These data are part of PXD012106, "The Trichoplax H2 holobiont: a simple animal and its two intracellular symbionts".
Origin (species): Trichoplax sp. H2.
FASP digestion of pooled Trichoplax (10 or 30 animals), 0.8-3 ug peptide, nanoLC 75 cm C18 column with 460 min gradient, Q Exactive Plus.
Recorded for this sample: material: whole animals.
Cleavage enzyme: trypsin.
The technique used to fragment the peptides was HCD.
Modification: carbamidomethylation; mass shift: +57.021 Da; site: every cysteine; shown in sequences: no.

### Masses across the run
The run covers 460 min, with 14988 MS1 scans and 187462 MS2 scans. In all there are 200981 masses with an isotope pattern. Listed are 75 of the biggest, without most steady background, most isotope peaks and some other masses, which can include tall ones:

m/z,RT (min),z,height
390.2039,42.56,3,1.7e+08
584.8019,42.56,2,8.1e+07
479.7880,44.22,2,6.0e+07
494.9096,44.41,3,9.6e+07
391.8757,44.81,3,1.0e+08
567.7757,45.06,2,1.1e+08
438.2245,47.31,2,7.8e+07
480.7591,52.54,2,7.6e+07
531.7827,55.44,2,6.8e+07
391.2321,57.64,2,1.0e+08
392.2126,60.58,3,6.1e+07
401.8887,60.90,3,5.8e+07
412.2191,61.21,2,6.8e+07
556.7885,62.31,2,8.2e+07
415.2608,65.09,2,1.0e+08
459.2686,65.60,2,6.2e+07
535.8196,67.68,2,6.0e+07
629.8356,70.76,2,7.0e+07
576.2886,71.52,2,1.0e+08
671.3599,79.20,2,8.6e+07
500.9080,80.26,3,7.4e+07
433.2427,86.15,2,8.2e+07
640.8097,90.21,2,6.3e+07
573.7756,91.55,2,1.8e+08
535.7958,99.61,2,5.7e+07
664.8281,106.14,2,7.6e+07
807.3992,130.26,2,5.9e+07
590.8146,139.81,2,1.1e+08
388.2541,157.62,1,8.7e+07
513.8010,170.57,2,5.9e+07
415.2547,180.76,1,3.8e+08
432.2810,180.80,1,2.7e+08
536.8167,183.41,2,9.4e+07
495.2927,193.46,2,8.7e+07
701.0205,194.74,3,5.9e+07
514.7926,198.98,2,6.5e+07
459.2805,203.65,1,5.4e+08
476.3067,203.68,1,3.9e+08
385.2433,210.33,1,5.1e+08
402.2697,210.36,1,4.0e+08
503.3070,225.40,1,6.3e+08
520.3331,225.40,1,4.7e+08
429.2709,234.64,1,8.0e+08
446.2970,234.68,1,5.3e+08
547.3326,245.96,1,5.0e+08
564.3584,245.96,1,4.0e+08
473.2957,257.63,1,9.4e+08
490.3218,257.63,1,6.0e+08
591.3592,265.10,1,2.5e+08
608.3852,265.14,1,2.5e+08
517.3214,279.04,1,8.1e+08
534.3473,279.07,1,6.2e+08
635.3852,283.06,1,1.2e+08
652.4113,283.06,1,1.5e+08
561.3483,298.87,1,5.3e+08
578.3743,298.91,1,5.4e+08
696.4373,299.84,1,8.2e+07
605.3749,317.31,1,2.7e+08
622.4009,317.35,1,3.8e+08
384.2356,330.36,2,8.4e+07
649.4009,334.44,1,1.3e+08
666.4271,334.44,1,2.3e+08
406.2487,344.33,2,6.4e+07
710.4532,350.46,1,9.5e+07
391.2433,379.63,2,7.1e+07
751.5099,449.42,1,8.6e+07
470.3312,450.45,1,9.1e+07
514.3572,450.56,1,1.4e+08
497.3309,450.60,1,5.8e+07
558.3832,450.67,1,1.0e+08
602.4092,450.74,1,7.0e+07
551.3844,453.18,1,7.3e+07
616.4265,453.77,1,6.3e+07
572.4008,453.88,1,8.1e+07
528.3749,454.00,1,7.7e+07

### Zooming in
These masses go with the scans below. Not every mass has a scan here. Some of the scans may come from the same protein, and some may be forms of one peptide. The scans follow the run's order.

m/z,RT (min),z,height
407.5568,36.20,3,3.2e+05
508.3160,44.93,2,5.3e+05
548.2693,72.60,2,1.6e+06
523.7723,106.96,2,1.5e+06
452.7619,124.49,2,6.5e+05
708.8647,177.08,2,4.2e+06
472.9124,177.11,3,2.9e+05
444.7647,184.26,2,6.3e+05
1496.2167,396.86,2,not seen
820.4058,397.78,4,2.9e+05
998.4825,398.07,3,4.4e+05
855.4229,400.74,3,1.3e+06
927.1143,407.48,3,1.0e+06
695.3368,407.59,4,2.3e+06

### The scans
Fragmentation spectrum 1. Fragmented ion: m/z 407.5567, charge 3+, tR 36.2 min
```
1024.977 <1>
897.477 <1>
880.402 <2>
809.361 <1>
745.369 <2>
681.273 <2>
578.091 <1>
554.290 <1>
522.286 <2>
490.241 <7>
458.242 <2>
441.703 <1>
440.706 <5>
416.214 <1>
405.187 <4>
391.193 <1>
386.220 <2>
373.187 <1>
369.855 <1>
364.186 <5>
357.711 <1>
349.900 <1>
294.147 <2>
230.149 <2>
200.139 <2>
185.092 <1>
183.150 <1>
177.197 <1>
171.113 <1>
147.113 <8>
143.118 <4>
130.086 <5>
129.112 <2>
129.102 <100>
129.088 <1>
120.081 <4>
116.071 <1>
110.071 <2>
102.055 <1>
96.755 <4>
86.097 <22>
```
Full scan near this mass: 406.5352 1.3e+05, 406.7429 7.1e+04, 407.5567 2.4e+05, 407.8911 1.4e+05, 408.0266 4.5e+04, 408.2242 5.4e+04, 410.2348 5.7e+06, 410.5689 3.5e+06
Rank 1: LKVAKEEEM(+15.99)K
Conf.: 99%
From: V-type proton ATPase subunit D (TRIADDRAFT_63587, B3RJZ5, Trichoplax adhaerens)
Peak assignments:
```
1024.977 <1> (n/a)
897.477 <1> (n/a)
880.402 <2> (y7)
809.361 <1> (y6)
745.369 <2> (y6-CH4SO)
681.273 <2> (y5)
578.091 <1> (n/a)
554.290 <1> (y9++)
522.286 <2> (y9-CH4SO++)
490.241 <7> (y8++)
458.242 <2> (y8-CH4SO++)
441.703 <1> (n/a)
440.706 <5> (y7++)
416.214 <1> (n/a)
405.187 <4> (y6++)
391.193 <1> (n/a)
386.220 <2> (p-CH4SO+++)
373.187 <1> (y6-CH4SO++)
369.855 <1> (n/a)
364.186 <5> (n/a)
357.711 <1> (n/a)
349.900 <1> (n/a)
294.147 <2> (y2)
230.149 <2> (y2-CH4SO)
200.139 <2> (n/a)
185.092 <1> (n/a)
183.150 <1> (n/a)
177.197 <1> (n/a)
171.113 <1> (n/a)
147.113 <8> (y1)
143.118 <4> (n/a)
130.086 <5> (y1-NH3)
129.112 <2> (n/a)
129.102 <100> (y1-H2O)
129.088 <1> (n/a)
120.081 <4> (n/a)
116.071 <1> (n/a)
110.071 <2> (n/a)
102.055 <1> (imm(E))
96.755 <4> (n/a)
86.097 <22> (imm(L/I))
```

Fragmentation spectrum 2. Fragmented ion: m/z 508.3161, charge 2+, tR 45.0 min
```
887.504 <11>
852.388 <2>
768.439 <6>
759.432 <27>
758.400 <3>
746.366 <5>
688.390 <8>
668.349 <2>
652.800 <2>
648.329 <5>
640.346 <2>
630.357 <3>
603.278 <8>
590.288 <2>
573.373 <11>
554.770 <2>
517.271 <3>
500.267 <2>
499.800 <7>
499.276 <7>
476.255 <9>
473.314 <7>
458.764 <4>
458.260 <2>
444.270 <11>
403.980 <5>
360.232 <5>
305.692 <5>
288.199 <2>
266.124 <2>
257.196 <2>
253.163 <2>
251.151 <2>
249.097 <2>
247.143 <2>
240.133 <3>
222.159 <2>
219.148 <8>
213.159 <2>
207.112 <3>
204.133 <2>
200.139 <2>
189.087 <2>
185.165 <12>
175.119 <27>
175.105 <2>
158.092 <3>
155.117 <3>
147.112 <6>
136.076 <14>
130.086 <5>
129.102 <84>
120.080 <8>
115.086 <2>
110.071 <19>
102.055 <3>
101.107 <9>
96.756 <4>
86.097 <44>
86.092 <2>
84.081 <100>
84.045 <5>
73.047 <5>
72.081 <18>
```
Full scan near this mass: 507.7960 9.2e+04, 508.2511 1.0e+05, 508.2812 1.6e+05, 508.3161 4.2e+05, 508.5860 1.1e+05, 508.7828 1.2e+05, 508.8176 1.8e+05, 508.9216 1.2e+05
Rank 1: KKADALTLR
Conf.: 99%
From: V-type proton ATPase subunit D (TRIADDRAFT_63587, B3RJZ5, Trichoplax adhaerens)
Peak assignments:
```
887.504 <11> (n/a)
852.388 <2> (n/a)
768.439 <6> (n/a)
759.432 <27> (y7)
758.400 <3> (n/a)
746.366 <5> (n/a)
688.390 <8> (y6)
668.349 <2> (n/a)
652.800 <2> (n/a)
648.329 <5> (n/a)
640.346 <2> (n/a)
630.357 <3> (n/a)
603.278 <8> (n/a)
590.288 <2> (n/a)
573.373 <11> (y5)
554.770 <2> (n/a)
517.271 <3> (n/a)
500.267 <2> (n/a)
499.800 <7> (p-NH3++)
499.276 <7> (n/a)
476.255 <9> (n/a)
473.314 <7> (n/a)
458.764 <4> (n/a)
458.260 <2> (n/a)
444.270 <11> (y8++)
403.980 <5> (n/a)
360.232 <5> (n/a)
305.692 <5> (n/a)
288.199 <2> (y2)
266.124 <2> (n/a)
257.196 <2> (b2)
253.163 <2> (n/a)
251.151 <2> (n/a)
249.097 <2> (n/a)
247.143 <2> (n/a)
240.133 <3> (n/a)
222.159 <2> (n/a)
219.148 <8> (n/a)
213.159 <2> (n/a)
207.112 <3> (n/a)
204.133 <2> (n/a)
200.139 <2> (n/a)
189.087 <2> (n/a)
185.165 <12> (n/a)
175.119 <27> (y1)
175.105 <2> (n/a)
158.092 <3> (y1-NH3)
155.117 <3> (n/a)
147.112 <6> (n/a)
136.076 <14> (n/a)
130.086 <5> (n/a)
129.102 <84> (n/a)
120.080 <8> (n/a)
115.086 <2> (n/a)
110.071 <19> (n/a)
102.055 <3> (n/a)
101.107 <9> (a1)
96.756 <4> (n/a)
86.097 <44> (imm(L/I))
86.092 <2> (n/a)
84.081 <100> (imm(K-NH3))
84.045 <5> (n/a)
73.047 <5> (n/a)
72.081 <18> (n/a)
```

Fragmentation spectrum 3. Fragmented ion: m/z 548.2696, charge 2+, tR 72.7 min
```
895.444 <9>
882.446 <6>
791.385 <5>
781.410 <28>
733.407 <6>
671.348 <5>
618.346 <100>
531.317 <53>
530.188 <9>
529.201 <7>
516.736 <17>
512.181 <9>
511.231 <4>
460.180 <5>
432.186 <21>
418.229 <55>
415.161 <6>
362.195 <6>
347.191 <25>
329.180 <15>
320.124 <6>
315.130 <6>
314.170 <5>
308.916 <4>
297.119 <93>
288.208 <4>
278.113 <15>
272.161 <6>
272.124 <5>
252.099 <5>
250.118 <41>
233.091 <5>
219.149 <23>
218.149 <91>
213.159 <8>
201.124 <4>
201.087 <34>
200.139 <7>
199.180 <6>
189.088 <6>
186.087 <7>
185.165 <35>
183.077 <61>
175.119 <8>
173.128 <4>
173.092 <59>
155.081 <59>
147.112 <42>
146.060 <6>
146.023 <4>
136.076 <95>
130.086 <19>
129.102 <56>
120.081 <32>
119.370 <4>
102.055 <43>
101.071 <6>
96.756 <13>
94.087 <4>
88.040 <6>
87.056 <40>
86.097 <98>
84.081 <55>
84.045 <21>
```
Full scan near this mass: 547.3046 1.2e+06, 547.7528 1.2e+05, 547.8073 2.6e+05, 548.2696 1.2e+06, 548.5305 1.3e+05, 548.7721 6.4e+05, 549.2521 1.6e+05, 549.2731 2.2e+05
Rank 1: EANYSLAEAK
Conf.: 99%
From: V-type proton ATPase subunit D (TRIADDRAFT_63587, B3RJZ5, Trichoplax adhaerens)
Peak assignments:
```
895.444 <9> (y8)
882.446 <6> (n/a)
791.385 <5> (n/a)
781.410 <28> (y7)
733.407 <6> (n/a)
671.348 <5> (n/a)
618.346 <100> (y6)
531.317 <53> (y5)
530.188 <9> (n/a)
529.201 <7> (n/a)
516.736 <17> (n/a)
512.181 <9> (n/a)
511.231 <4> (n/a)
460.180 <5> (b4-H2O)
432.186 <21> (n/a)
418.229 <55> (y4)
415.161 <6> (n/a)
362.195 <6> (n/a)
347.191 <25> (y3)
329.180 <15> (y3-H2O)
320.124 <6> (n/a)
315.130 <6> (b3)
314.170 <5> (internal LAE)
308.916 <4> (n/a)
297.119 <93> (b3-H2O)
288.208 <4> (n/a)
278.113 <15> (internal NY)
272.161 <6> (internal SLA)
272.124 <5> (internal AEA)
252.099 <5> (n/a)
250.118 <41> (internal NY-CO)
233.091 <5> (n/a)
219.149 <23> (n/a)
218.149 <91> (y2)
213.159 <8> (n/a)
201.124 <4> (y2-NH3)
201.087 <34> (b2)
200.139 <7> (y2-H2O)
199.180 <6> (n/a)
189.088 <6> (n/a)
186.087 <7> (internal AN)
185.165 <35> (n/a)
183.077 <61> (b2-H2O)
175.119 <8> (n/a)
173.128 <4> (n/a)
173.092 <59> (a2)
155.081 <59> (n/a)
147.112 <42> (y1)
146.060 <6> (n/a)
146.023 <4> (n/a)
136.076 <95> (imm(Y))
130.086 <19> (y1-NH3)
129.102 <56> (y1-H2O)
120.081 <32> (n/a)
119.370 <4> (n/a)
102.055 <43> (a1)
101.071 <6> (n/a)
96.756 <13> (n/a)
94.087 <4> (n/a)
88.040 <6> (n/a)
87.056 <40> (imm(N))
86.097 <98> (imm(L/I))
84.081 <55> (imm(K-NH3))
84.045 <21> (imm(E-H2O))
```

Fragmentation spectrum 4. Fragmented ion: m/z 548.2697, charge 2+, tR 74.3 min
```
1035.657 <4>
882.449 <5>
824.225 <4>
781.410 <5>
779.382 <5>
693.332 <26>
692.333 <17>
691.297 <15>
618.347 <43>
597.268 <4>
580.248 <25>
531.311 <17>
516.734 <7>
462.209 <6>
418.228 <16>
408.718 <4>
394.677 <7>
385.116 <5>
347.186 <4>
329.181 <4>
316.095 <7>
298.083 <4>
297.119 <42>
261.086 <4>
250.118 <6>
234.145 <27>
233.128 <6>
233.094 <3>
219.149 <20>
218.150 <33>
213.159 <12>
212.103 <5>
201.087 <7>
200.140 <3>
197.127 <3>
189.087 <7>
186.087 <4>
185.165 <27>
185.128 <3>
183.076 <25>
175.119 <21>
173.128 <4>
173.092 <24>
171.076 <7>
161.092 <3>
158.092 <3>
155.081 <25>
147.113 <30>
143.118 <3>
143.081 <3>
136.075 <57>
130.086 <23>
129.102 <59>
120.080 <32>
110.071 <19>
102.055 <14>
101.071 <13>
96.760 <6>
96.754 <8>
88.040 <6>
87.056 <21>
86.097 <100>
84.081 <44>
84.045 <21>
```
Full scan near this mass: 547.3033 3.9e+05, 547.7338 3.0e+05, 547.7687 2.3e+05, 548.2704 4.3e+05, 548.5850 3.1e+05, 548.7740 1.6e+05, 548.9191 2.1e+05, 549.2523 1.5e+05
Same precursor as scan 3, but 2 min later. Shared peaks include that scan's b2, y1, y2, y3, y4, y5, y6 and y7.
Rank 1: EANYSLAEAK
Conf.: 99%
From: V-type proton ATPase subunit D (TRIADDRAFT_63587, B3RJZ5, Trichoplax adhaerens)
Peak assignments:
```
1035.657 <4> (n/a)
882.449 <5> (n/a)
824.225 <4> (n/a)
781.410 <5> (y7)
779.382 <5> (n/a)
693.332 <26> (n/a)
692.333 <17> (n/a)
691.297 <15> (n/a)
618.347 <43> (y6)
597.268 <4> (n/a)
580.248 <25> (n/a)
531.311 <17> (y5)
516.734 <7> (n/a)
462.209 <6> (n/a)
418.228 <16> (y4)
408.718 <4> (n/a)
394.677 <7> (n/a)
385.116 <5> (n/a)
347.186 <4> (y3)
329.181 <4> (y3-H2O)
316.095 <7> (n/a)
298.083 <4> (n/a)
297.119 <42> (b3-H2O)
261.086 <4> (n/a)
250.118 <6> (n/a)
234.145 <27> (n/a)
233.128 <6> (n/a)
233.094 <3> (n/a)
219.149 <20> (n/a)
218.150 <33> (y2)
213.159 <12> (n/a)
212.103 <5> (n/a)
201.087 <7> (b2)
200.140 <3> (y2-H2O)
197.127 <3> (n/a)
189.087 <7> (n/a)
186.087 <4> (internal AN)
185.165 <27> (n/a)
185.128 <3> (internal LA)
183.076 <25> (b2-H2O)
175.119 <21> (n/a)
173.128 <4> (n/a)
173.092 <24> (a2)
171.076 <7> (n/a)
161.092 <3> (n/a)
158.092 <3> (internal AN-CO)
155.081 <25> (n/a)
147.113 <30> (y1)
143.118 <3> (n/a)
143.081 <3> (n/a)
136.075 <57> (imm(Y))
130.086 <23> (y1-NH3)
129.102 <59> (y1-H2O)
120.080 <32> (n/a)
110.071 <19> (n/a)
102.055 <14> (a1)
101.071 <13> (n/a)
96.760 <6> (n/a)
96.754 <8> (n/a)
88.040 <6> (n/a)
87.056 <21> (imm(N))
86.097 <100> (imm(L/I))
84.081 <44> (imm(K-NH3))
84.045 <21> (imm(E-H2O))
```

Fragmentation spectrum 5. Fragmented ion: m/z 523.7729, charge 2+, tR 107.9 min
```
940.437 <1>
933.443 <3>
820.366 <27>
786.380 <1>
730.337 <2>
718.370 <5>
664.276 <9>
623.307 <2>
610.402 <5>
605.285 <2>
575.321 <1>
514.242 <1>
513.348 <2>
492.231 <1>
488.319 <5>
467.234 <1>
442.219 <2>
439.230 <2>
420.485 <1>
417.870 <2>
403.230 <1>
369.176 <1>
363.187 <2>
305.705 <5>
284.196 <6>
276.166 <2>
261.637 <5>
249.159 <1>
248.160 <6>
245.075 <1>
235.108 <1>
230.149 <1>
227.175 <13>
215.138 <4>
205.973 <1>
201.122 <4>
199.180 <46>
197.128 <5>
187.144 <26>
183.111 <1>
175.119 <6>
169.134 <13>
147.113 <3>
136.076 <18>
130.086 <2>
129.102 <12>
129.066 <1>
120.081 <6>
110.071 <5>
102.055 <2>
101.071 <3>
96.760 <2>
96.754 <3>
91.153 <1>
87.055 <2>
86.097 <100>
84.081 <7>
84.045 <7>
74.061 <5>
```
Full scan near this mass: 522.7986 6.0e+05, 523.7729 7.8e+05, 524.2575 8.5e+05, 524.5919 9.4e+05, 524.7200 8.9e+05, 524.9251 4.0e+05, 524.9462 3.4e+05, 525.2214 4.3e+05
Rank 1: ILGVGDEDTK
Conf.: 99%
From: V-type proton ATPase subunit D (TRIADDRAFT_63587, B3RJZ5, Trichoplax adhaerens)
Peak assignments:
```
940.437 <1> (n/a)
933.443 <3> (y9)
820.366 <27> (y8)
786.380 <1> (n/a)
730.337 <2> (n/a)
718.370 <5> (n/a)
664.276 <9> (y6)
623.307 <2> (n/a)
610.402 <5> (n/a)
605.285 <2> (n/a)
575.321 <1> (n/a)
514.242 <1> (n/a)
513.348 <2> (n/a)
492.231 <1> (y4)
488.319 <5> (n/a)
467.234 <1> (y9++)
442.219 <2> (n/a)
439.230 <2> (n/a)
420.485 <1> (n/a)
417.870 <2> (n/a)
403.230 <1> (n/a)
369.176 <1> (n/a)
363.187 <2> (y3)
305.705 <5> (n/a)
284.196 <6> (b3)
276.166 <2> (n/a)
261.637 <5> (n/a)
249.159 <1> (n/a)
248.160 <6> (y2)
245.075 <1> (internal DE)
235.108 <1> (n/a)
230.149 <1> (y2-H2O)
227.175 <13> (b2)
215.138 <4> (n/a)
205.973 <1> (n/a)
201.122 <4> (n/a)
199.180 <46> (a2)
197.128 <5> (n/a)
187.144 <26> (n/a)
183.111 <1> (n/a)
175.119 <6> (n/a)
169.134 <13> (n/a)
147.113 <3> (y1)
136.076 <18> (n/a)
130.086 <2> (y1-NH3)
129.102 <12> (y1-H2O)
129.066 <1> (n/a)
120.081 <6> (n/a)
110.071 <5> (n/a)
102.055 <2> (imm(E))
101.071 <3> (n/a)
96.760 <2> (n/a)
96.754 <3> (n/a)
91.153 <1> (n/a)
87.055 <2> (n/a)
86.097 <100> (imm(L/I))
84.081 <7> (imm(K-NH3))
84.045 <7> (imm(E-H2O))
74.061 <5> (imm(T))
```

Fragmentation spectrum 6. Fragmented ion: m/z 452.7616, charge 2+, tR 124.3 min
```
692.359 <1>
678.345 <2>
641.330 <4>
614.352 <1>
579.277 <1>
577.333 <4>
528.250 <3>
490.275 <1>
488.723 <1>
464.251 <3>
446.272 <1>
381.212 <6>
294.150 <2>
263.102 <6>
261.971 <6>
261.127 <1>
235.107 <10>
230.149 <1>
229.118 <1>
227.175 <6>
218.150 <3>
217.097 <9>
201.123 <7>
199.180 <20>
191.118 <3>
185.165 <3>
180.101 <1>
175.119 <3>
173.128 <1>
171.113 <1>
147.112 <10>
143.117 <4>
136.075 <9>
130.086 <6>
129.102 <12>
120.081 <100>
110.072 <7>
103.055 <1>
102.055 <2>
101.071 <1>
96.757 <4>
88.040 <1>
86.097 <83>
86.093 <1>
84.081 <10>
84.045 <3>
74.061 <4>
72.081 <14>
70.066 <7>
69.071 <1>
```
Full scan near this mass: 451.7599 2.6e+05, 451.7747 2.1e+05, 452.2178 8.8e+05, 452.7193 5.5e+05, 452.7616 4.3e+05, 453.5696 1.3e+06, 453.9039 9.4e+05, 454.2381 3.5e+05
Rank 1: LLVGDIM(+15.99)K
Conf.: 95%
From: V-type proton ATPase subunit D (TRIADDRAFT_63587, B3RJZ5, Trichoplax adhaerens)
Peak assignments:
```
692.359 <1> (n/a)
678.345 <2> (y6)
641.330 <4> (n/a)
614.352 <1> (y6-CH4SO)
579.277 <1> (y5)
577.333 <4> (n/a)
528.250 <3> (n/a)
490.275 <1> (n/a)
488.723 <1> (n/a)
464.251 <3> (n/a)
446.272 <1> (n/a)
381.212 <6> (n/a)
294.150 <2> (y2)
263.102 <6> (n/a)
261.971 <6> (n/a)
261.127 <1> (n/a)
235.107 <10> (n/a)
230.149 <1> (y2-CH4SO)
229.118 <1> (n/a)
227.175 <6> (b2)
218.150 <3> (n/a)
217.097 <9> (n/a)
201.123 <7> (n/a)
199.180 <20> (a2)
191.118 <3> (n/a)
185.165 <3> (n/a)
180.101 <1> (n/a)
175.119 <3> (n/a)
173.128 <1> (n/a)
171.113 <1> (n/a)
147.112 <10> (y1)
143.117 <4> (n/a)
136.075 <9> (n/a)
130.086 <6> (y1-NH3)
129.102 <12> (y1-H2O)
120.081 <100> (n/a)
110.072 <7> (n/a)
103.055 <1> (n/a)
102.055 <2> (n/a)
101.071 <1> (n/a)
96.757 <4> (n/a)
88.040 <1> (imm(D))
86.097 <83> (imm(L/I))
86.093 <1> (n/a)
84.081 <10> (imm(K-NH3))
84.045 <3> (n/a)
74.061 <4> (n/a)
72.081 <14> (imm(V))
70.066 <7> (n/a)
69.071 <1> (n/a)
```

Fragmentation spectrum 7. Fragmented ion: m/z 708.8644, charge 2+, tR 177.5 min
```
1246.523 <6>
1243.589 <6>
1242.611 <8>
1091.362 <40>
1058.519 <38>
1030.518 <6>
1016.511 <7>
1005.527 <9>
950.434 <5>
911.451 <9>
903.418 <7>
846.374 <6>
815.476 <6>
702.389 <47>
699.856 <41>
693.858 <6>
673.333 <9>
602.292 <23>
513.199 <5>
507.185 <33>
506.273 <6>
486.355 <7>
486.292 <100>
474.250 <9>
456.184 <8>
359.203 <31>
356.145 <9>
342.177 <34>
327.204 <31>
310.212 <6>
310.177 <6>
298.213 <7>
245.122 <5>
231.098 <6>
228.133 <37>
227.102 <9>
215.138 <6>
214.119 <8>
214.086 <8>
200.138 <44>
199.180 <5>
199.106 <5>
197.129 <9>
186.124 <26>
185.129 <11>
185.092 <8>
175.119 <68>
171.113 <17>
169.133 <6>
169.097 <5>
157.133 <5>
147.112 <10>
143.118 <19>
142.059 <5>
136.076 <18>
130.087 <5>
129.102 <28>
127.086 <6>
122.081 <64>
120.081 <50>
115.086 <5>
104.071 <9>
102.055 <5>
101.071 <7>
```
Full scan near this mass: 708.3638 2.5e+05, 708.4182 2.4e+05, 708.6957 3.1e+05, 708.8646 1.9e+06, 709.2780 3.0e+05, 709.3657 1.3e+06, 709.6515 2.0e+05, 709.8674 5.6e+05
Rank 1: (+42.01)-SSNDRLPVFPSR
Conf.: 99%
From: V-type proton ATPase subunit D (TRIADDRAFT_63587, B3RJZ5, Trichoplax adhaerens)
Peak assignments:
```
1246.523 <6> (n/a)
1243.589 <6> (n/a)
1242.611 <8> (b11)
1091.362 <40> (n/a)
1058.519 <38> (b9)
1030.518 <6> (n/a)
1016.511 <7> (n/a)
1005.527 <9> (n/a)
950.434 <5> (n/a)
911.451 <9> (b8)
903.418 <7> (n/a)
846.374 <6> (n/a)
815.476 <6> (y7)
702.389 <47> (y6)
699.856 <41> (p-H2O++)
693.858 <6> (n/a)
673.333 <9> (n/a)
602.292 <23> (n/a)
513.199 <5> (n/a)
507.185 <33> (n/a)
506.273 <6> (y4)
486.355 <7> (n/a)
486.292 <100> (y8++)
474.250 <9> (n/a)
456.184 <8> (n/a)
359.203 <31> (y3)
356.145 <9> (n/a)
342.177 <34> (y3-NH3)
327.204 <31> (n/a)
310.212 <6> (internal LPV)
310.177 <6> (n/a)
298.213 <7> (n/a)
245.122 <5> (y2-NH3)
231.098 <6> (n/a)
228.133 <37> (n/a)
227.102 <9> (n/a)
215.138 <6> (n/a)
214.119 <8> (n/a)
214.086 <8> (n/a)
200.138 <44> (n/a)
199.180 <5> (n/a)
199.106 <5> (n/a)
197.129 <9> (internal PV)
186.124 <26> (n/a)
185.129 <11> (n/a)
185.092 <8> (internal PS)
175.119 <68> (y1)
171.113 <17> (n/a)
169.133 <6> (internal PV-CO)
169.097 <5> (n/a)
157.133 <5> (n/a)
147.112 <10> (n/a)
143.118 <19> (n/a)
142.059 <5> (n/a)
136.076 <18> (n/a)
130.087 <5> (n/a)
129.102 <28> (n/a)
127.086 <6> (n/a)
122.081 <64> (n/a)
120.081 <50> (imm(F))
115.086 <5> (n/a)
104.071 <9> (n/a)
102.055 <5> (a1)
101.071 <7> (n/a)
```

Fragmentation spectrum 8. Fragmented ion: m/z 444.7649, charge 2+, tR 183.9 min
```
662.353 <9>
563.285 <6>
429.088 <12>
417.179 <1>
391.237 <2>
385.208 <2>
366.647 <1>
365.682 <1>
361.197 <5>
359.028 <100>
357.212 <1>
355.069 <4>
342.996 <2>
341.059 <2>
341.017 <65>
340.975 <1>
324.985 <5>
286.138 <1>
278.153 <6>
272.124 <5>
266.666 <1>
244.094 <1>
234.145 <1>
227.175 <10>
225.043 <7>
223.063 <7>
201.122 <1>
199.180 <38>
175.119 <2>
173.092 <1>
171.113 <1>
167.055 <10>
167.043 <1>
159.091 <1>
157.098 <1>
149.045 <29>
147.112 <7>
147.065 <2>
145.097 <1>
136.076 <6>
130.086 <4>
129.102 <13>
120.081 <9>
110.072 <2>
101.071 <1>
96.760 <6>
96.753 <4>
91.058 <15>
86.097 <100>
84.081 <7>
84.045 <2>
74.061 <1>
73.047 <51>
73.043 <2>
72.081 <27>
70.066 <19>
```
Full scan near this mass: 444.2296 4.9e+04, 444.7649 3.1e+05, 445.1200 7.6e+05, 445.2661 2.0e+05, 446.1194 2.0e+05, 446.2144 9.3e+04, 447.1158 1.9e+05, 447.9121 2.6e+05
Relative to scan 6, the neutral mass is about 15.99 Da lighter. Shared peaks include scan 6's b2 and y1. Shifted by that mass: that scan's y2 to 278.15, y5 to 563.29, y6 to 662.35.
Rank 1: LLVGDIMK
Conf.: 98%
From: V-type proton ATPase subunit D (TRIADDRAFT_63587, B3RJZ5, Trichoplax adhaerens)
Peak assignments:
```
662.353 <9> (y6)
563.285 <6> (y5)
429.088 <12> (n/a)
417.179 <1> (internal GDIM)
391.237 <2> (y3)
385.208 <2> (internal LVGD)
366.647 <1> (n/a)
365.682 <1> (n/a)
361.197 <5> (n/a)
359.028 <100> (n/a)
357.212 <1> (n/a)
355.069 <4> (n/a)
342.996 <2> (n/a)
341.059 <2> (n/a)
341.017 <65> (n/a)
340.975 <1> (n/a)
324.985 <5> (n/a)
286.138 <1> (internal GDI)
278.153 <6> (y2)
272.124 <5> (internal VGD)
266.666 <1> (n/a)
244.094 <1> (n/a)
234.145 <1> (n/a)
227.175 <10> (b2)
225.043 <7> (n/a)
223.063 <7> (n/a)
201.122 <1> (n/a)
199.180 <38> (a2)
175.119 <2> (n/a)
173.092 <1> (n/a)
171.113 <1> (n/a)
167.055 <10> (n/a)
167.043 <1> (n/a)
159.091 <1> (n/a)
157.098 <1> (n/a)
149.045 <29> (n/a)
147.112 <7> (y1)
147.065 <2> (n/a)
145.097 <1> (n/a)
136.076 <6> (n/a)
130.086 <4> (y1-NH3)
129.102 <13> (y1-H2O)
120.081 <9> (n/a)
110.072 <2> (n/a)
101.071 <1> (n/a)
96.760 <6> (n/a)
96.753 <4> (n/a)
91.058 <15> (n/a)
86.097 <100> (imm(L/I))
84.081 <7> (imm(K-NH3))
84.045 <2> (n/a)
74.061 <1> (n/a)
73.047 <51> (n/a)
73.043 <2> (n/a)
72.081 <27> (imm(V))
70.066 <19> (n/a)
```

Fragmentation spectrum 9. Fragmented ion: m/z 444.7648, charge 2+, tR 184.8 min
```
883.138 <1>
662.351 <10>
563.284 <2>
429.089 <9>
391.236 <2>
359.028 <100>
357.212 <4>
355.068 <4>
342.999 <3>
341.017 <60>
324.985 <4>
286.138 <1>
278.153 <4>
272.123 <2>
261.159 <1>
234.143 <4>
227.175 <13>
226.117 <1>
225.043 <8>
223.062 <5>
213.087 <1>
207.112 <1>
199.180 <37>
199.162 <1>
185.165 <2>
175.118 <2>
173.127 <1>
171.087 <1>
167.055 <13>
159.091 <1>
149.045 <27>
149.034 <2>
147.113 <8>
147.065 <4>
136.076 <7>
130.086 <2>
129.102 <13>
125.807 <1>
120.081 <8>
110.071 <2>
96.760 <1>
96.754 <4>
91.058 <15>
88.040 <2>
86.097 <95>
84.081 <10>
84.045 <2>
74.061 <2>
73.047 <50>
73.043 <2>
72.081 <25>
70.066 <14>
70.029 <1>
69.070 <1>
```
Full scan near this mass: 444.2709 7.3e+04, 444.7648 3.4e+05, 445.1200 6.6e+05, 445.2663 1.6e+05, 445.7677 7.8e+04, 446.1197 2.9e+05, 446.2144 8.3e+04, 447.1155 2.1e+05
Same precursor as scan 8. Shared peaks include that scan's b2, y1, y2, y3, y5 and y6.
Rank 1: LLVGDIMK
Conf.: 98%
From: V-type proton ATPase subunit D (TRIADDRAFT_63587, B3RJZ5, Trichoplax adhaerens)
Peak assignments:
```
883.138 <1> (n/a)
662.351 <10> (y6)
563.284 <2> (y5)
429.089 <9> (n/a)
391.236 <2> (y3)
359.028 <100> (n/a)
357.212 <4> (n/a)
355.068 <4> (n/a)
342.999 <3> (n/a)
341.017 <60> (n/a)
324.985 <4> (n/a)
286.138 <1> (internal GDI)
278.153 <4> (y2)
272.123 <2> (internal VGD)
261.159 <1> (n/a)
234.143 <4> (n/a)
227.175 <13> (b2)
226.117 <1> (n/a)
225.043 <8> (n/a)
223.062 <5> (n/a)
213.087 <1> (n/a)
207.112 <1> (n/a)
199.180 <37> (a2)
199.162 <1> (n/a)
185.165 <2> (n/a)
175.118 <2> (n/a)
173.127 <1> (n/a)
171.087 <1> (n/a)
167.055 <13> (n/a)
159.091 <1> (n/a)
149.045 <27> (n/a)
149.034 <2> (n/a)
147.113 <8> (y1)
147.065 <4> (n/a)
136.076 <7> (n/a)
130.086 <2> (y1-NH3)
129.102 <13> (y1-H2O)
125.807 <1> (n/a)
120.081 <8> (n/a)
110.071 <2> (n/a)
96.760 <1> (n/a)
96.754 <4> (n/a)
91.058 <15> (n/a)
88.040 <2> (imm(D))
86.097 <95> (imm(L/I))
84.081 <10> (imm(K-NH3))
84.045 <2> (n/a)
74.061 <2> (n/a)
73.047 <50> (n/a)
73.043 <2> (n/a)
72.081 <25> (imm(V))
70.066 <14> (n/a)
70.029 <1> (n/a)
69.070 <1> (n/a)
```

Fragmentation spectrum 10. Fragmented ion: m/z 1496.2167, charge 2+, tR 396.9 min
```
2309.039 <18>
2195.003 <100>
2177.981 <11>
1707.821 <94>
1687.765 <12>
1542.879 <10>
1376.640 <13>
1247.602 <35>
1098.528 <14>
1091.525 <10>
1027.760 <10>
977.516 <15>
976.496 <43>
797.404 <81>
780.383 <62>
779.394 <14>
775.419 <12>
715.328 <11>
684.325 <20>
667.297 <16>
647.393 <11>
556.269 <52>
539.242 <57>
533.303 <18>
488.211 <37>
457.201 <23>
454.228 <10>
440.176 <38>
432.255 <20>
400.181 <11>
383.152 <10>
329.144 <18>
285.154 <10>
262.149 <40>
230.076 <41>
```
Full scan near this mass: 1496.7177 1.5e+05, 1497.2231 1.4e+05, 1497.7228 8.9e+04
Rank 1: DNVAGVQLPNFEPFSEGVDSNELTGLSR
Conf.: 99%
From: V-type proton ATPase subunit D (TRIADDRAFT_63587, B3RJZ5, Trichoplax adhaerens)
Peak assignments:
```
2309.039 <18> (n/a)
2195.003 <100> (y20)
2177.981 <11> (y20-NH3)
1707.821 <94> (y16)
1687.765 <12> (n/a)
1542.879 <10> (n/a)
1376.640 <13> (y13)
1247.602 <35> (y12)
1098.528 <14> (n/a)
1091.525 <10> (y10)
1027.760 <10> (n/a)
977.516 <15> (n/a)
976.496 <43> (y9)
797.404 <81> (b8)
780.383 <62> (b8-NH3)
779.394 <14> (b8-H2O)
775.419 <12> (y7)
715.328 <11> (n/a)
684.325 <20> (b7)
667.297 <16> (b7-NH3)
647.393 <11> (n/a)
556.269 <52> (b6)
539.242 <57> (b6-NH3)
533.303 <18> (y5)
488.211 <37> (internal PNFE)
457.201 <23> (b5)
454.228 <10> (n/a)
440.176 <38> (b5-NH3)
432.255 <20> (y4)
400.181 <11> (b4)
383.152 <10> (b4-NH3)
329.144 <18> (b3)
285.154 <10> (internal NVA)
262.149 <40> (y2)
230.076 <41> (b2)
```

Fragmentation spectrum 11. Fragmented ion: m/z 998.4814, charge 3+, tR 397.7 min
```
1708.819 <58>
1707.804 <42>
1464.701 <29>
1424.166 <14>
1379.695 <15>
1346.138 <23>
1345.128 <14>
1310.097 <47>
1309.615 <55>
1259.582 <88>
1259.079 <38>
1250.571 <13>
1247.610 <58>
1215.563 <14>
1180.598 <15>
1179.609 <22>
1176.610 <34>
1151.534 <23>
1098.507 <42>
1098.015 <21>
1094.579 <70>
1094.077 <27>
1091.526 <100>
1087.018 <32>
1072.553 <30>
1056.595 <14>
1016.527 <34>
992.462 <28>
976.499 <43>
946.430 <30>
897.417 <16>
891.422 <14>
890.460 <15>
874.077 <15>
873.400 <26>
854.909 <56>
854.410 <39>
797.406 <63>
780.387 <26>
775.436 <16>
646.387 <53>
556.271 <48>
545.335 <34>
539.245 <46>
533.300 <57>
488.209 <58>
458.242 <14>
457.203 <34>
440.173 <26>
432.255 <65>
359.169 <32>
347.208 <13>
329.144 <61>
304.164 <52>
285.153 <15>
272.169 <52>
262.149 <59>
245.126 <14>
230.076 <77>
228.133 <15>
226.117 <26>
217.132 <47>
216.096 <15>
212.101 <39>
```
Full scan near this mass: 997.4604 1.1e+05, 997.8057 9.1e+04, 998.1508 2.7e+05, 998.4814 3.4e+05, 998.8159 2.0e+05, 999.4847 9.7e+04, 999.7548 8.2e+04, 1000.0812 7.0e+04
Rank 1: DNVAGVQLPN(+0.98)FEPFSEGVDSNELTGLSR with an M+1 precursor
Conf.: 50%
Next best: DNVAGVQLPNFEPFSEGVDSNELTGLSR with an M+2 precursor 40%
From: V-type proton ATPase subunit D (TRIADDRAFT_63587, B3RJZ5, Trichoplax adhaerens)
Peak assignments for the first candidate:
```
1708.819 <58> (y16 isotope)
1707.804 <42> (y16)
1464.701 <29> (n/a)
1424.166 <14> (n/a)
1379.695 <15> (n/a)
1346.138 <23> (n/a)
1345.128 <14> (n/a)
1310.097 <47> (n/a)
1309.615 <55> (n/a)
1259.582 <88> (n/a)
1259.079 <38> (n/a)
1250.571 <13> (n/a)
1247.610 <58> (y12)
1215.563 <14> (n/a)
1180.598 <15> (n/a)
1179.609 <22> (n/a)
1176.610 <34> (n/a)
1151.534 <23> (n/a)
1098.507 <42> (y20++)
1098.015 <21> (n/a)
1094.579 <70> (n/a)
1094.077 <27> (n/a)
1091.526 <100> (y10)
1087.018 <32> (n/a)
1072.553 <30> (n/a)
1056.595 <14> (n/a)
1016.527 <34> (n/a)
992.462 <28> (y18++)
976.499 <43> (y9)
946.430 <30> (n/a)
897.417 <16> (n/a)
891.422 <14> (n/a)
890.460 <15> (n/a)
874.077 <15> (n/a)
873.400 <26> (n/a)
854.909 <56> (y16++ isotope)
854.410 <39> (y16++)
797.406 <63> (b8)
780.387 <26> (b8-NH3)
775.436 <16> (y7)
646.387 <53> (y6)
556.271 <48> (b6)
545.335 <34> (n/a)
539.245 <46> (b6-NH3)
533.300 <57> (y5)
488.209 <58> (n/a)
458.242 <14> (n/a)
457.203 <34> (b5)
440.173 <26> (b5-NH3)
432.255 <65> (y4)
359.169 <32> (n/a)
347.208 <13> (n/a)
329.144 <61> (b3)
304.164 <52> (n/a)
285.153 <15> (internal NVA)
272.169 <52> (n/a)
262.149 <59> (y2)
245.126 <14> (y2-NH3)
230.076 <77> (b2)
228.133 <15> (internal VQ)
226.117 <26> (n/a)
217.132 <47> (n/a)
216.096 <15> (n/a)
212.101 <39> (n/a)
```

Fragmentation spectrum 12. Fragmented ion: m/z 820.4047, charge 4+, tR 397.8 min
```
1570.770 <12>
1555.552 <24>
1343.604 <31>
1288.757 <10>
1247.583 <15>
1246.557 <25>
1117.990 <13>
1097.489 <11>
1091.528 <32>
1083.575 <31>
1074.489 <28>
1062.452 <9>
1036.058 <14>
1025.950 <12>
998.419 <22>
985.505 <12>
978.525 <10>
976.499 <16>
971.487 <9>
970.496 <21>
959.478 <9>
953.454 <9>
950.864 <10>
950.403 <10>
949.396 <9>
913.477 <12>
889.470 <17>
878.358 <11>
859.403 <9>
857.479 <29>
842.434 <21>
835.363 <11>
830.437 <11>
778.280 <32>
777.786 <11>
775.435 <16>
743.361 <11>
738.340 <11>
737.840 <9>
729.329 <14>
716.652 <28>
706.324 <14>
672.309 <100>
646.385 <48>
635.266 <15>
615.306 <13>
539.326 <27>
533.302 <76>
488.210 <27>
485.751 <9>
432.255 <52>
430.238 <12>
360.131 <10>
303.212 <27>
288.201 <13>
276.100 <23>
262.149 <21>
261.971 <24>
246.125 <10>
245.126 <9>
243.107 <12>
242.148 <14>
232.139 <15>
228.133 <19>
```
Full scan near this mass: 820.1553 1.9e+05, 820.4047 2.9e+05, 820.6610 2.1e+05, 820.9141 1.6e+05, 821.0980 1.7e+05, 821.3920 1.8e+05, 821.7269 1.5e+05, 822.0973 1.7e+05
Rank 1: TGKDNVAGVQLPNFEPFSEGVDSNELTGLSR with an M+1 precursor
Conf.: 90%
From: V-type proton ATPase subunit D (TRIADDRAFT_63587, B3RJZ5, Trichoplax adhaerens)
Peak assignments:
```
1570.770 <12> (b15)
1555.552 <24> (n/a)
1343.604 <31> (n/a)
1288.757 <10> (n/a)
1247.583 <15> (n/a)
1246.557 <25> (n/a)
1117.990 <13> (n/a)
1097.489 <11> (n/a)
1091.528 <32> (y10)
1083.575 <31> (b11)
1074.489 <28> (y10-NH3)
1062.452 <9> (n/a)
1036.058 <14> (n/a)
1025.950 <12> (n/a)
998.419 <22> (n/a)
985.505 <12> (n/a)
978.525 <10> (n/a)
976.499 <16> (y9)
971.487 <9> (n/a)
970.496 <21> (b10)
959.478 <9> (y9-NH3)
953.454 <9> (b10-NH3)
950.864 <10> (n/a)
950.403 <10> (n/a)
949.396 <9> (n/a)
913.477 <12> (n/a)
889.470 <17> (y8)
878.358 <11> (n/a)
859.403 <9> (n/a)
857.479 <29> (n/a)
842.434 <21> (b9)
835.363 <11> (n/a)
830.437 <11> (n/a)
778.280 <32> (n/a)
777.786 <11> (n/a)
775.435 <16> (y7)
743.361 <11> (b8)
738.340 <11> (n/a)
737.840 <9> (n/a)
729.329 <14> (n/a)
716.652 <28> (n/a)
706.324 <14> (n/a)
672.309 <100> (n/a)
646.385 <48> (y6)
635.266 <15> (n/a)
615.306 <13> (b6)
539.326 <27> (n/a)
533.302 <76> (y5)
488.210 <27> (internal PNFE)
485.751 <9> (b10++)
432.255 <52> (y4)
430.238 <12> (n/a)
360.131 <10> (n/a)
303.212 <27> (n/a)
288.201 <13> (n/a)
276.100 <23> (n/a)
262.149 <21> (y2)
261.971 <24> (n/a)
246.125 <10> (n/a)
245.126 <9> (y2-NH3)
243.107 <12> (n/a)
242.148 <14> (n/a)
232.139 <15> (n/a)
228.133 <19> (internal VAG)
```

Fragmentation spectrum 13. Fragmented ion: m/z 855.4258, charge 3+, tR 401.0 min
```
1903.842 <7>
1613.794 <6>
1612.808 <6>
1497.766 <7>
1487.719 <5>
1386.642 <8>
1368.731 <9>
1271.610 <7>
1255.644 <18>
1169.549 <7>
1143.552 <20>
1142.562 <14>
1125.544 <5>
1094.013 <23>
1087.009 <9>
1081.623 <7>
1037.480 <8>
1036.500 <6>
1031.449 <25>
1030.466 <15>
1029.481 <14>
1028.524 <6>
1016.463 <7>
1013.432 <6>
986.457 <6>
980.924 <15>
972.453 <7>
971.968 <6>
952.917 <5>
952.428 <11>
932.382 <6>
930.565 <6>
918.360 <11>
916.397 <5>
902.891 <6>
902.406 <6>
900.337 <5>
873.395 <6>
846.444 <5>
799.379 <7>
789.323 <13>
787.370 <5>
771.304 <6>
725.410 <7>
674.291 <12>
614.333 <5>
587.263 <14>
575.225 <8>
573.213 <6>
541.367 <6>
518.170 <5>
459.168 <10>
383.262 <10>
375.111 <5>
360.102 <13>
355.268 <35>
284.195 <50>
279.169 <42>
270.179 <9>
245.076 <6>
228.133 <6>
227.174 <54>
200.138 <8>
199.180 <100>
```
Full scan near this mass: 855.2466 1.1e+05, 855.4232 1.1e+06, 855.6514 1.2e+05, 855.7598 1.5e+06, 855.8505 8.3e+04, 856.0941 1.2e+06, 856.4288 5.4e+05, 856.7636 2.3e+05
Rank 1: ILGVGDEDTKNILEDSKDEDVIF
Conf.: 99%
From: V-type proton ATPase subunit D (TRIADDRAFT_63587, B3RJZ5, Trichoplax adhaerens)
Peak assignments:
```
1903.842 <7> (n/a)
1613.794 <6> (n/a)
1612.808 <6> (b15)
1497.766 <7> (b14)
1487.719 <5> (n/a)
1386.642 <8> (n/a)
1368.731 <9> (b13)
1271.610 <7> (n/a)
1255.644 <18> (b12)
1169.549 <7> (y21++)
1143.552 <20> (b21++)
1142.562 <14> (b11)
1125.544 <5> (b11-NH3)
1094.013 <23> (b20++)
1087.009 <9> (n/a)
1081.623 <7> (n/a)
1037.480 <8> (n/a)
1036.500 <6> (b19++)
1031.449 <25> (n/a)
1030.466 <15> (n/a)
1029.481 <14> (n/a)
1028.524 <6> (b10)
1016.463 <7> (n/a)
1013.432 <6> (n/a)
986.457 <6> (n/a)
980.924 <15> (n/a)
972.453 <7> (n/a)
971.968 <6> (b18++)
952.917 <5> (n/a)
952.428 <11> (n/a)
932.382 <6> (n/a)
930.565 <6> (n/a)
918.360 <11> (n/a)
916.397 <5> (n/a)
902.891 <6> (n/a)
902.406 <6> (n/a)
900.337 <5> (n/a)
873.395 <6> (n/a)
846.444 <5> (n/a)
799.379 <7> (b8)
789.323 <13> (n/a)
787.370 <5> (n/a)
771.304 <6> (n/a)
725.410 <7> (n/a)
674.291 <12> (n/a)
614.333 <5> (n/a)
587.263 <14> (n/a)
575.225 <8> (n/a)
573.213 <6> (n/a)
541.367 <6> (n/a)
518.170 <5> (n/a)
459.168 <10> (internal DEDV)
383.262 <10> (b4)
375.111 <5> (n/a)
360.102 <13> (internal DED)
355.268 <35> (a4)
284.195 <50> (b3)
279.169 <42> (y2)
270.179 <9> (internal LGV)
245.076 <6> (internal DE)
228.133 <6> (internal NI)
227.174 <54> (b2)
200.138 <8> (internal NI-CO)
199.180 <100> (a2)
```

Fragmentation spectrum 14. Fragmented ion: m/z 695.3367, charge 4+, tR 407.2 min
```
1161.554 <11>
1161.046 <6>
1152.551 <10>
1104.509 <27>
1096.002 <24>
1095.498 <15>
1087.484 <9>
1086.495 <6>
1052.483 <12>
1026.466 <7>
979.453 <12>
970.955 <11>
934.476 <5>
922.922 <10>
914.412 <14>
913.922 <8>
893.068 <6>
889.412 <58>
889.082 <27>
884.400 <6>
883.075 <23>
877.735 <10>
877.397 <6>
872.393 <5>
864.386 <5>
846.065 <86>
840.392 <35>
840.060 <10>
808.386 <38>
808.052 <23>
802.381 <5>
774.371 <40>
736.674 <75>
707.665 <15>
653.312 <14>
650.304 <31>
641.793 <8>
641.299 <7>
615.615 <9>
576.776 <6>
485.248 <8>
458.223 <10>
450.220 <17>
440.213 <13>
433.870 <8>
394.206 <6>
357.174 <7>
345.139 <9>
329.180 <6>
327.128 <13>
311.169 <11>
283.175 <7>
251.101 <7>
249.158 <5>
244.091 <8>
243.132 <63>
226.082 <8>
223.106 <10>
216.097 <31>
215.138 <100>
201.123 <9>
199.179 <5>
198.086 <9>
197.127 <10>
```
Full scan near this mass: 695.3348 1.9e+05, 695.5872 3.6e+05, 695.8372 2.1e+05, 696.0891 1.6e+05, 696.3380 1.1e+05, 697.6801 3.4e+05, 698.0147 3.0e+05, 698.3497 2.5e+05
Rank 1: IENTISYITSELDERDREEFYR
Conf.: 99%
From: V-type proton ATPase subunit D (TRIADDRAFT_63587, B3RJZ5, Trichoplax adhaerens)
Peak assignments:
```
1161.554 <11> (y18++ isotope)
1161.046 <6> (y18++)
1152.551 <10> (y8-H2O)
1104.509 <27> (y17++)
1096.002 <24> (y17-NH3++)
1095.498 <15> (y17-H2O++)
1087.484 <9> (n/a)
1086.495 <6> (n/a)
1052.483 <12> (y16-NH3++)
1026.466 <7> (n/a)
979.453 <12> (y15++)
970.955 <11> (y15-NH3++)
934.476 <5> (b8)
922.922 <10> (y14++)
914.412 <14> (y14-NH3++)
913.922 <8> (y14-H2O++)
893.068 <6> (n/a)
889.412 <58> (y21+++ isotope)
889.082 <27> (y21+++)
884.400 <6> (n/a)
883.075 <23> (n/a)
877.735 <10> (n/a)
877.397 <6> (n/a)
872.393 <5> (y13++)
864.386 <5> (n/a)
846.065 <86> (y20+++)
840.392 <35> (n/a)
840.060 <10> (n/a)
808.386 <38> (y19+++ isotope)
808.052 <23> (y19+++)
802.381 <5> (n/a)
774.371 <40> (y18+++)
736.674 <75> (y17+++)
707.665 <15> (y16+++)
653.312 <14> (y15+++)
650.304 <31> (y9++)
641.793 <8> (y9-NH3++)
641.299 <7> (y9-H2O++)
615.615 <9> (y14+++)
576.776 <6> (y8-H2O++)
485.248 <8> (y3)
458.223 <10> (b4)
450.220 <17> (y6++)
440.213 <13> (b4-H2O)
433.870 <8> (y9+++)
394.206 <6> (n/a)
357.174 <7> (b3)
345.139 <9> (internal ENT)
329.180 <6> (a3)
327.128 <13> (internal ENT-H2O)
311.169 <11> (n/a)
283.175 <7> (n/a)
251.101 <7> (internal SY)
249.158 <5> (n/a)
244.091 <8> (internal EN)
243.132 <63> (b2)
226.082 <8> (internal EN-H2O)
223.106 <10> (internal SY-CO)
216.097 <31> (internal NT)
215.138 <100> (a2)
201.123 <9> (internal IS)
199.179 <5> (n/a)
198.086 <9> (internal NT-H2O)
197.127 <10> (n/a)
```

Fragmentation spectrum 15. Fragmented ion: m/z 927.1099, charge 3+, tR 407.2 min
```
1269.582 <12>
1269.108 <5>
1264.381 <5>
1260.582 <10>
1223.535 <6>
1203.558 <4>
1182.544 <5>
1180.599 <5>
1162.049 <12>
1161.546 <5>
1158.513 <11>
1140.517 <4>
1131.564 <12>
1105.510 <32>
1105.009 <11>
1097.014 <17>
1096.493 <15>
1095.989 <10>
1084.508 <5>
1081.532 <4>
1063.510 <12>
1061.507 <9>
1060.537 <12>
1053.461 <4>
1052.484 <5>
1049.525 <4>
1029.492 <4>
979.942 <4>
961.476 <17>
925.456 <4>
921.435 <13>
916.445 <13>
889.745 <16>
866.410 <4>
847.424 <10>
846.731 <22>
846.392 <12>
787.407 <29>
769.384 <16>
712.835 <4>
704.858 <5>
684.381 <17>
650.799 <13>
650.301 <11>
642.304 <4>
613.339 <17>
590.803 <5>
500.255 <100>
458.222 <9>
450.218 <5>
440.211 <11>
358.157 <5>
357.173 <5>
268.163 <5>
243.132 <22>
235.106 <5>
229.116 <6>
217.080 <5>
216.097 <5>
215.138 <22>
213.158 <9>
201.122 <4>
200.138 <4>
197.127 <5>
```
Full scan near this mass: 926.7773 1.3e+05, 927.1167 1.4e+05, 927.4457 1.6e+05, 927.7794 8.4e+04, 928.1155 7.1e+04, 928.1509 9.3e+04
Rank 1: IENTISYITSELDER(+0.98)DREEFYR
Conf.: 35%
From: V-type proton ATPase subunit D (TRIADDRAFT_63587, B3RJZ5, Trichoplax adhaerens), if the peptide is right
Peak assignments:
```
1269.582 <12> (n/a)
1269.108 <5> (y20++)
1264.381 <5> (n/a)
1260.582 <10> (y20-NH3++)
1223.535 <6> (n/a)
1203.558 <4> (y19-NH3++)
1182.544 <5> (n/a)
1180.599 <5> (n/a)
1162.049 <12> (y18++ isotope)
1161.546 <5> (y18++)
1158.513 <11> (n/a)
1140.517 <4> (n/a)
1131.564 <12> (n/a)
1105.510 <32> (n/a)
1105.009 <11> (y17++)
1097.014 <17> (n/a)
1096.493 <15> (y17-NH3++)
1095.989 <10> (y17-H2O++)
1084.508 <5> (n/a)
1081.532 <4> (n/a)
1063.510 <12> (n/a)
1061.507 <9> (y16++)
1060.537 <12> (n/a)
1053.461 <4> (n/a)
1052.484 <5> (y16-H2O++)
1049.525 <4> (n/a)
1029.492 <4> (n/a)
979.942 <4> (y15++)
961.476 <17> (n/a)
925.456 <4> (n/a)
921.435 <13> (p-NH3+++)
916.445 <13> (n/a)
889.745 <16> (n/a)
866.410 <4> (n/a)
847.424 <10> (n/a)
846.731 <22> (y20+++ isotope)
846.392 <12> (y20+++)
787.407 <29> (n/a)
769.384 <16> (n/a)
712.835 <4> (n/a)
704.858 <5> (n/a)
684.381 <17> (n/a)
650.799 <13> (y9++)
650.301 <11> (n/a)
642.304 <4> (n/a)
613.339 <17> (n/a)
590.803 <5> (n/a)
500.255 <100> (n/a)
458.222 <9> (b4)
450.218 <5> (y6++)
440.211 <11> (b4-H2O)
358.157 <5> (internal ELD)
357.173 <5> (b3)
268.163 <5> (n/a)
243.132 <22> (b2)
235.106 <5> (n/a)
229.116 <6> (n/a)
217.080 <5> (n/a)
216.097 <5> (n/a)
215.138 <22> (a2)
213.158 <9> (n/a)
201.122 <4> (n/a)
200.138 <4> (n/a)
197.127 <5> (n/a)
```

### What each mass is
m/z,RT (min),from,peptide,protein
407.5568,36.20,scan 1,LKVAKEEEM(+15.99)K,V-type proton ATPase subunit D (B3RJZ5)
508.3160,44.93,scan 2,KKADALTLR,V-type proton ATPase subunit D (B3RJZ5)
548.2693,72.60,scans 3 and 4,EANYSLAEAK,V-type proton ATPase subunit D (B3RJZ5)
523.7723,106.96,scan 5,ILGVGDEDTK,V-type proton ATPase subunit D (B3RJZ5)
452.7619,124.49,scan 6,LLVGDIM(+15.99)K,V-type proton ATPase subunit D (B3RJZ5)
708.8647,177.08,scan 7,(+42.01)-SSNDRLPVFPSR,V-type proton ATPase subunit D (B3RJZ5)
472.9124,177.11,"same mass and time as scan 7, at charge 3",(+42.01)-SSNDRLPVFPSR,V-type proton ATPase subunit D (B3RJZ5)
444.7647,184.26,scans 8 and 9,LLVGDIMK,V-type proton ATPase subunit D (B3RJZ5)
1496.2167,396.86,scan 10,DNVAGVQLPNFEPFSEGVDSNELTGLSR,V-type proton ATPase subunit D (B3RJZ5)
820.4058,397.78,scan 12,TGKDNVAGVQLPNFEPFSEGVDSNELTGLSR with an M+1 precursor,V-type proton ATPase subunit D (B3RJZ5)
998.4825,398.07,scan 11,DNVAGVQLPN(+0.98)FEPFSEGVDSNELTGLSR with an M+1 precursor (uncertain),V-type proton ATPase subunit D (B3RJZ5)
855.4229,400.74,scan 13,ILGVGDEDTKNILEDSKDEDVIF,V-type proton ATPase subunit D (B3RJZ5)
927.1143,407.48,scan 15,IENTISYITSELDER(+0.98)DREEFYR (only a guess),"V-type proton ATPase subunit D (B3RJZ5), if the peptide is right"
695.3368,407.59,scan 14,IENTISYITSELDERDREEFYR,V-type proton ATPase subunit D (B3RJZ5)

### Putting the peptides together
- Scans 1, 2, 3, 4, 5, 6, 7, 8, 9, 10, 11, 12, 13 and 14: 10 peptides of V-type proton ATPase subunit D (TRIADDRAFT_63587, B3RJZ5, Trichoplax adhaerens). These scans cover residues 2-13, 35-43, 56-73, 96-126, 180-201 and 212-244 of its 244 residues. Scan 15 may belong here too.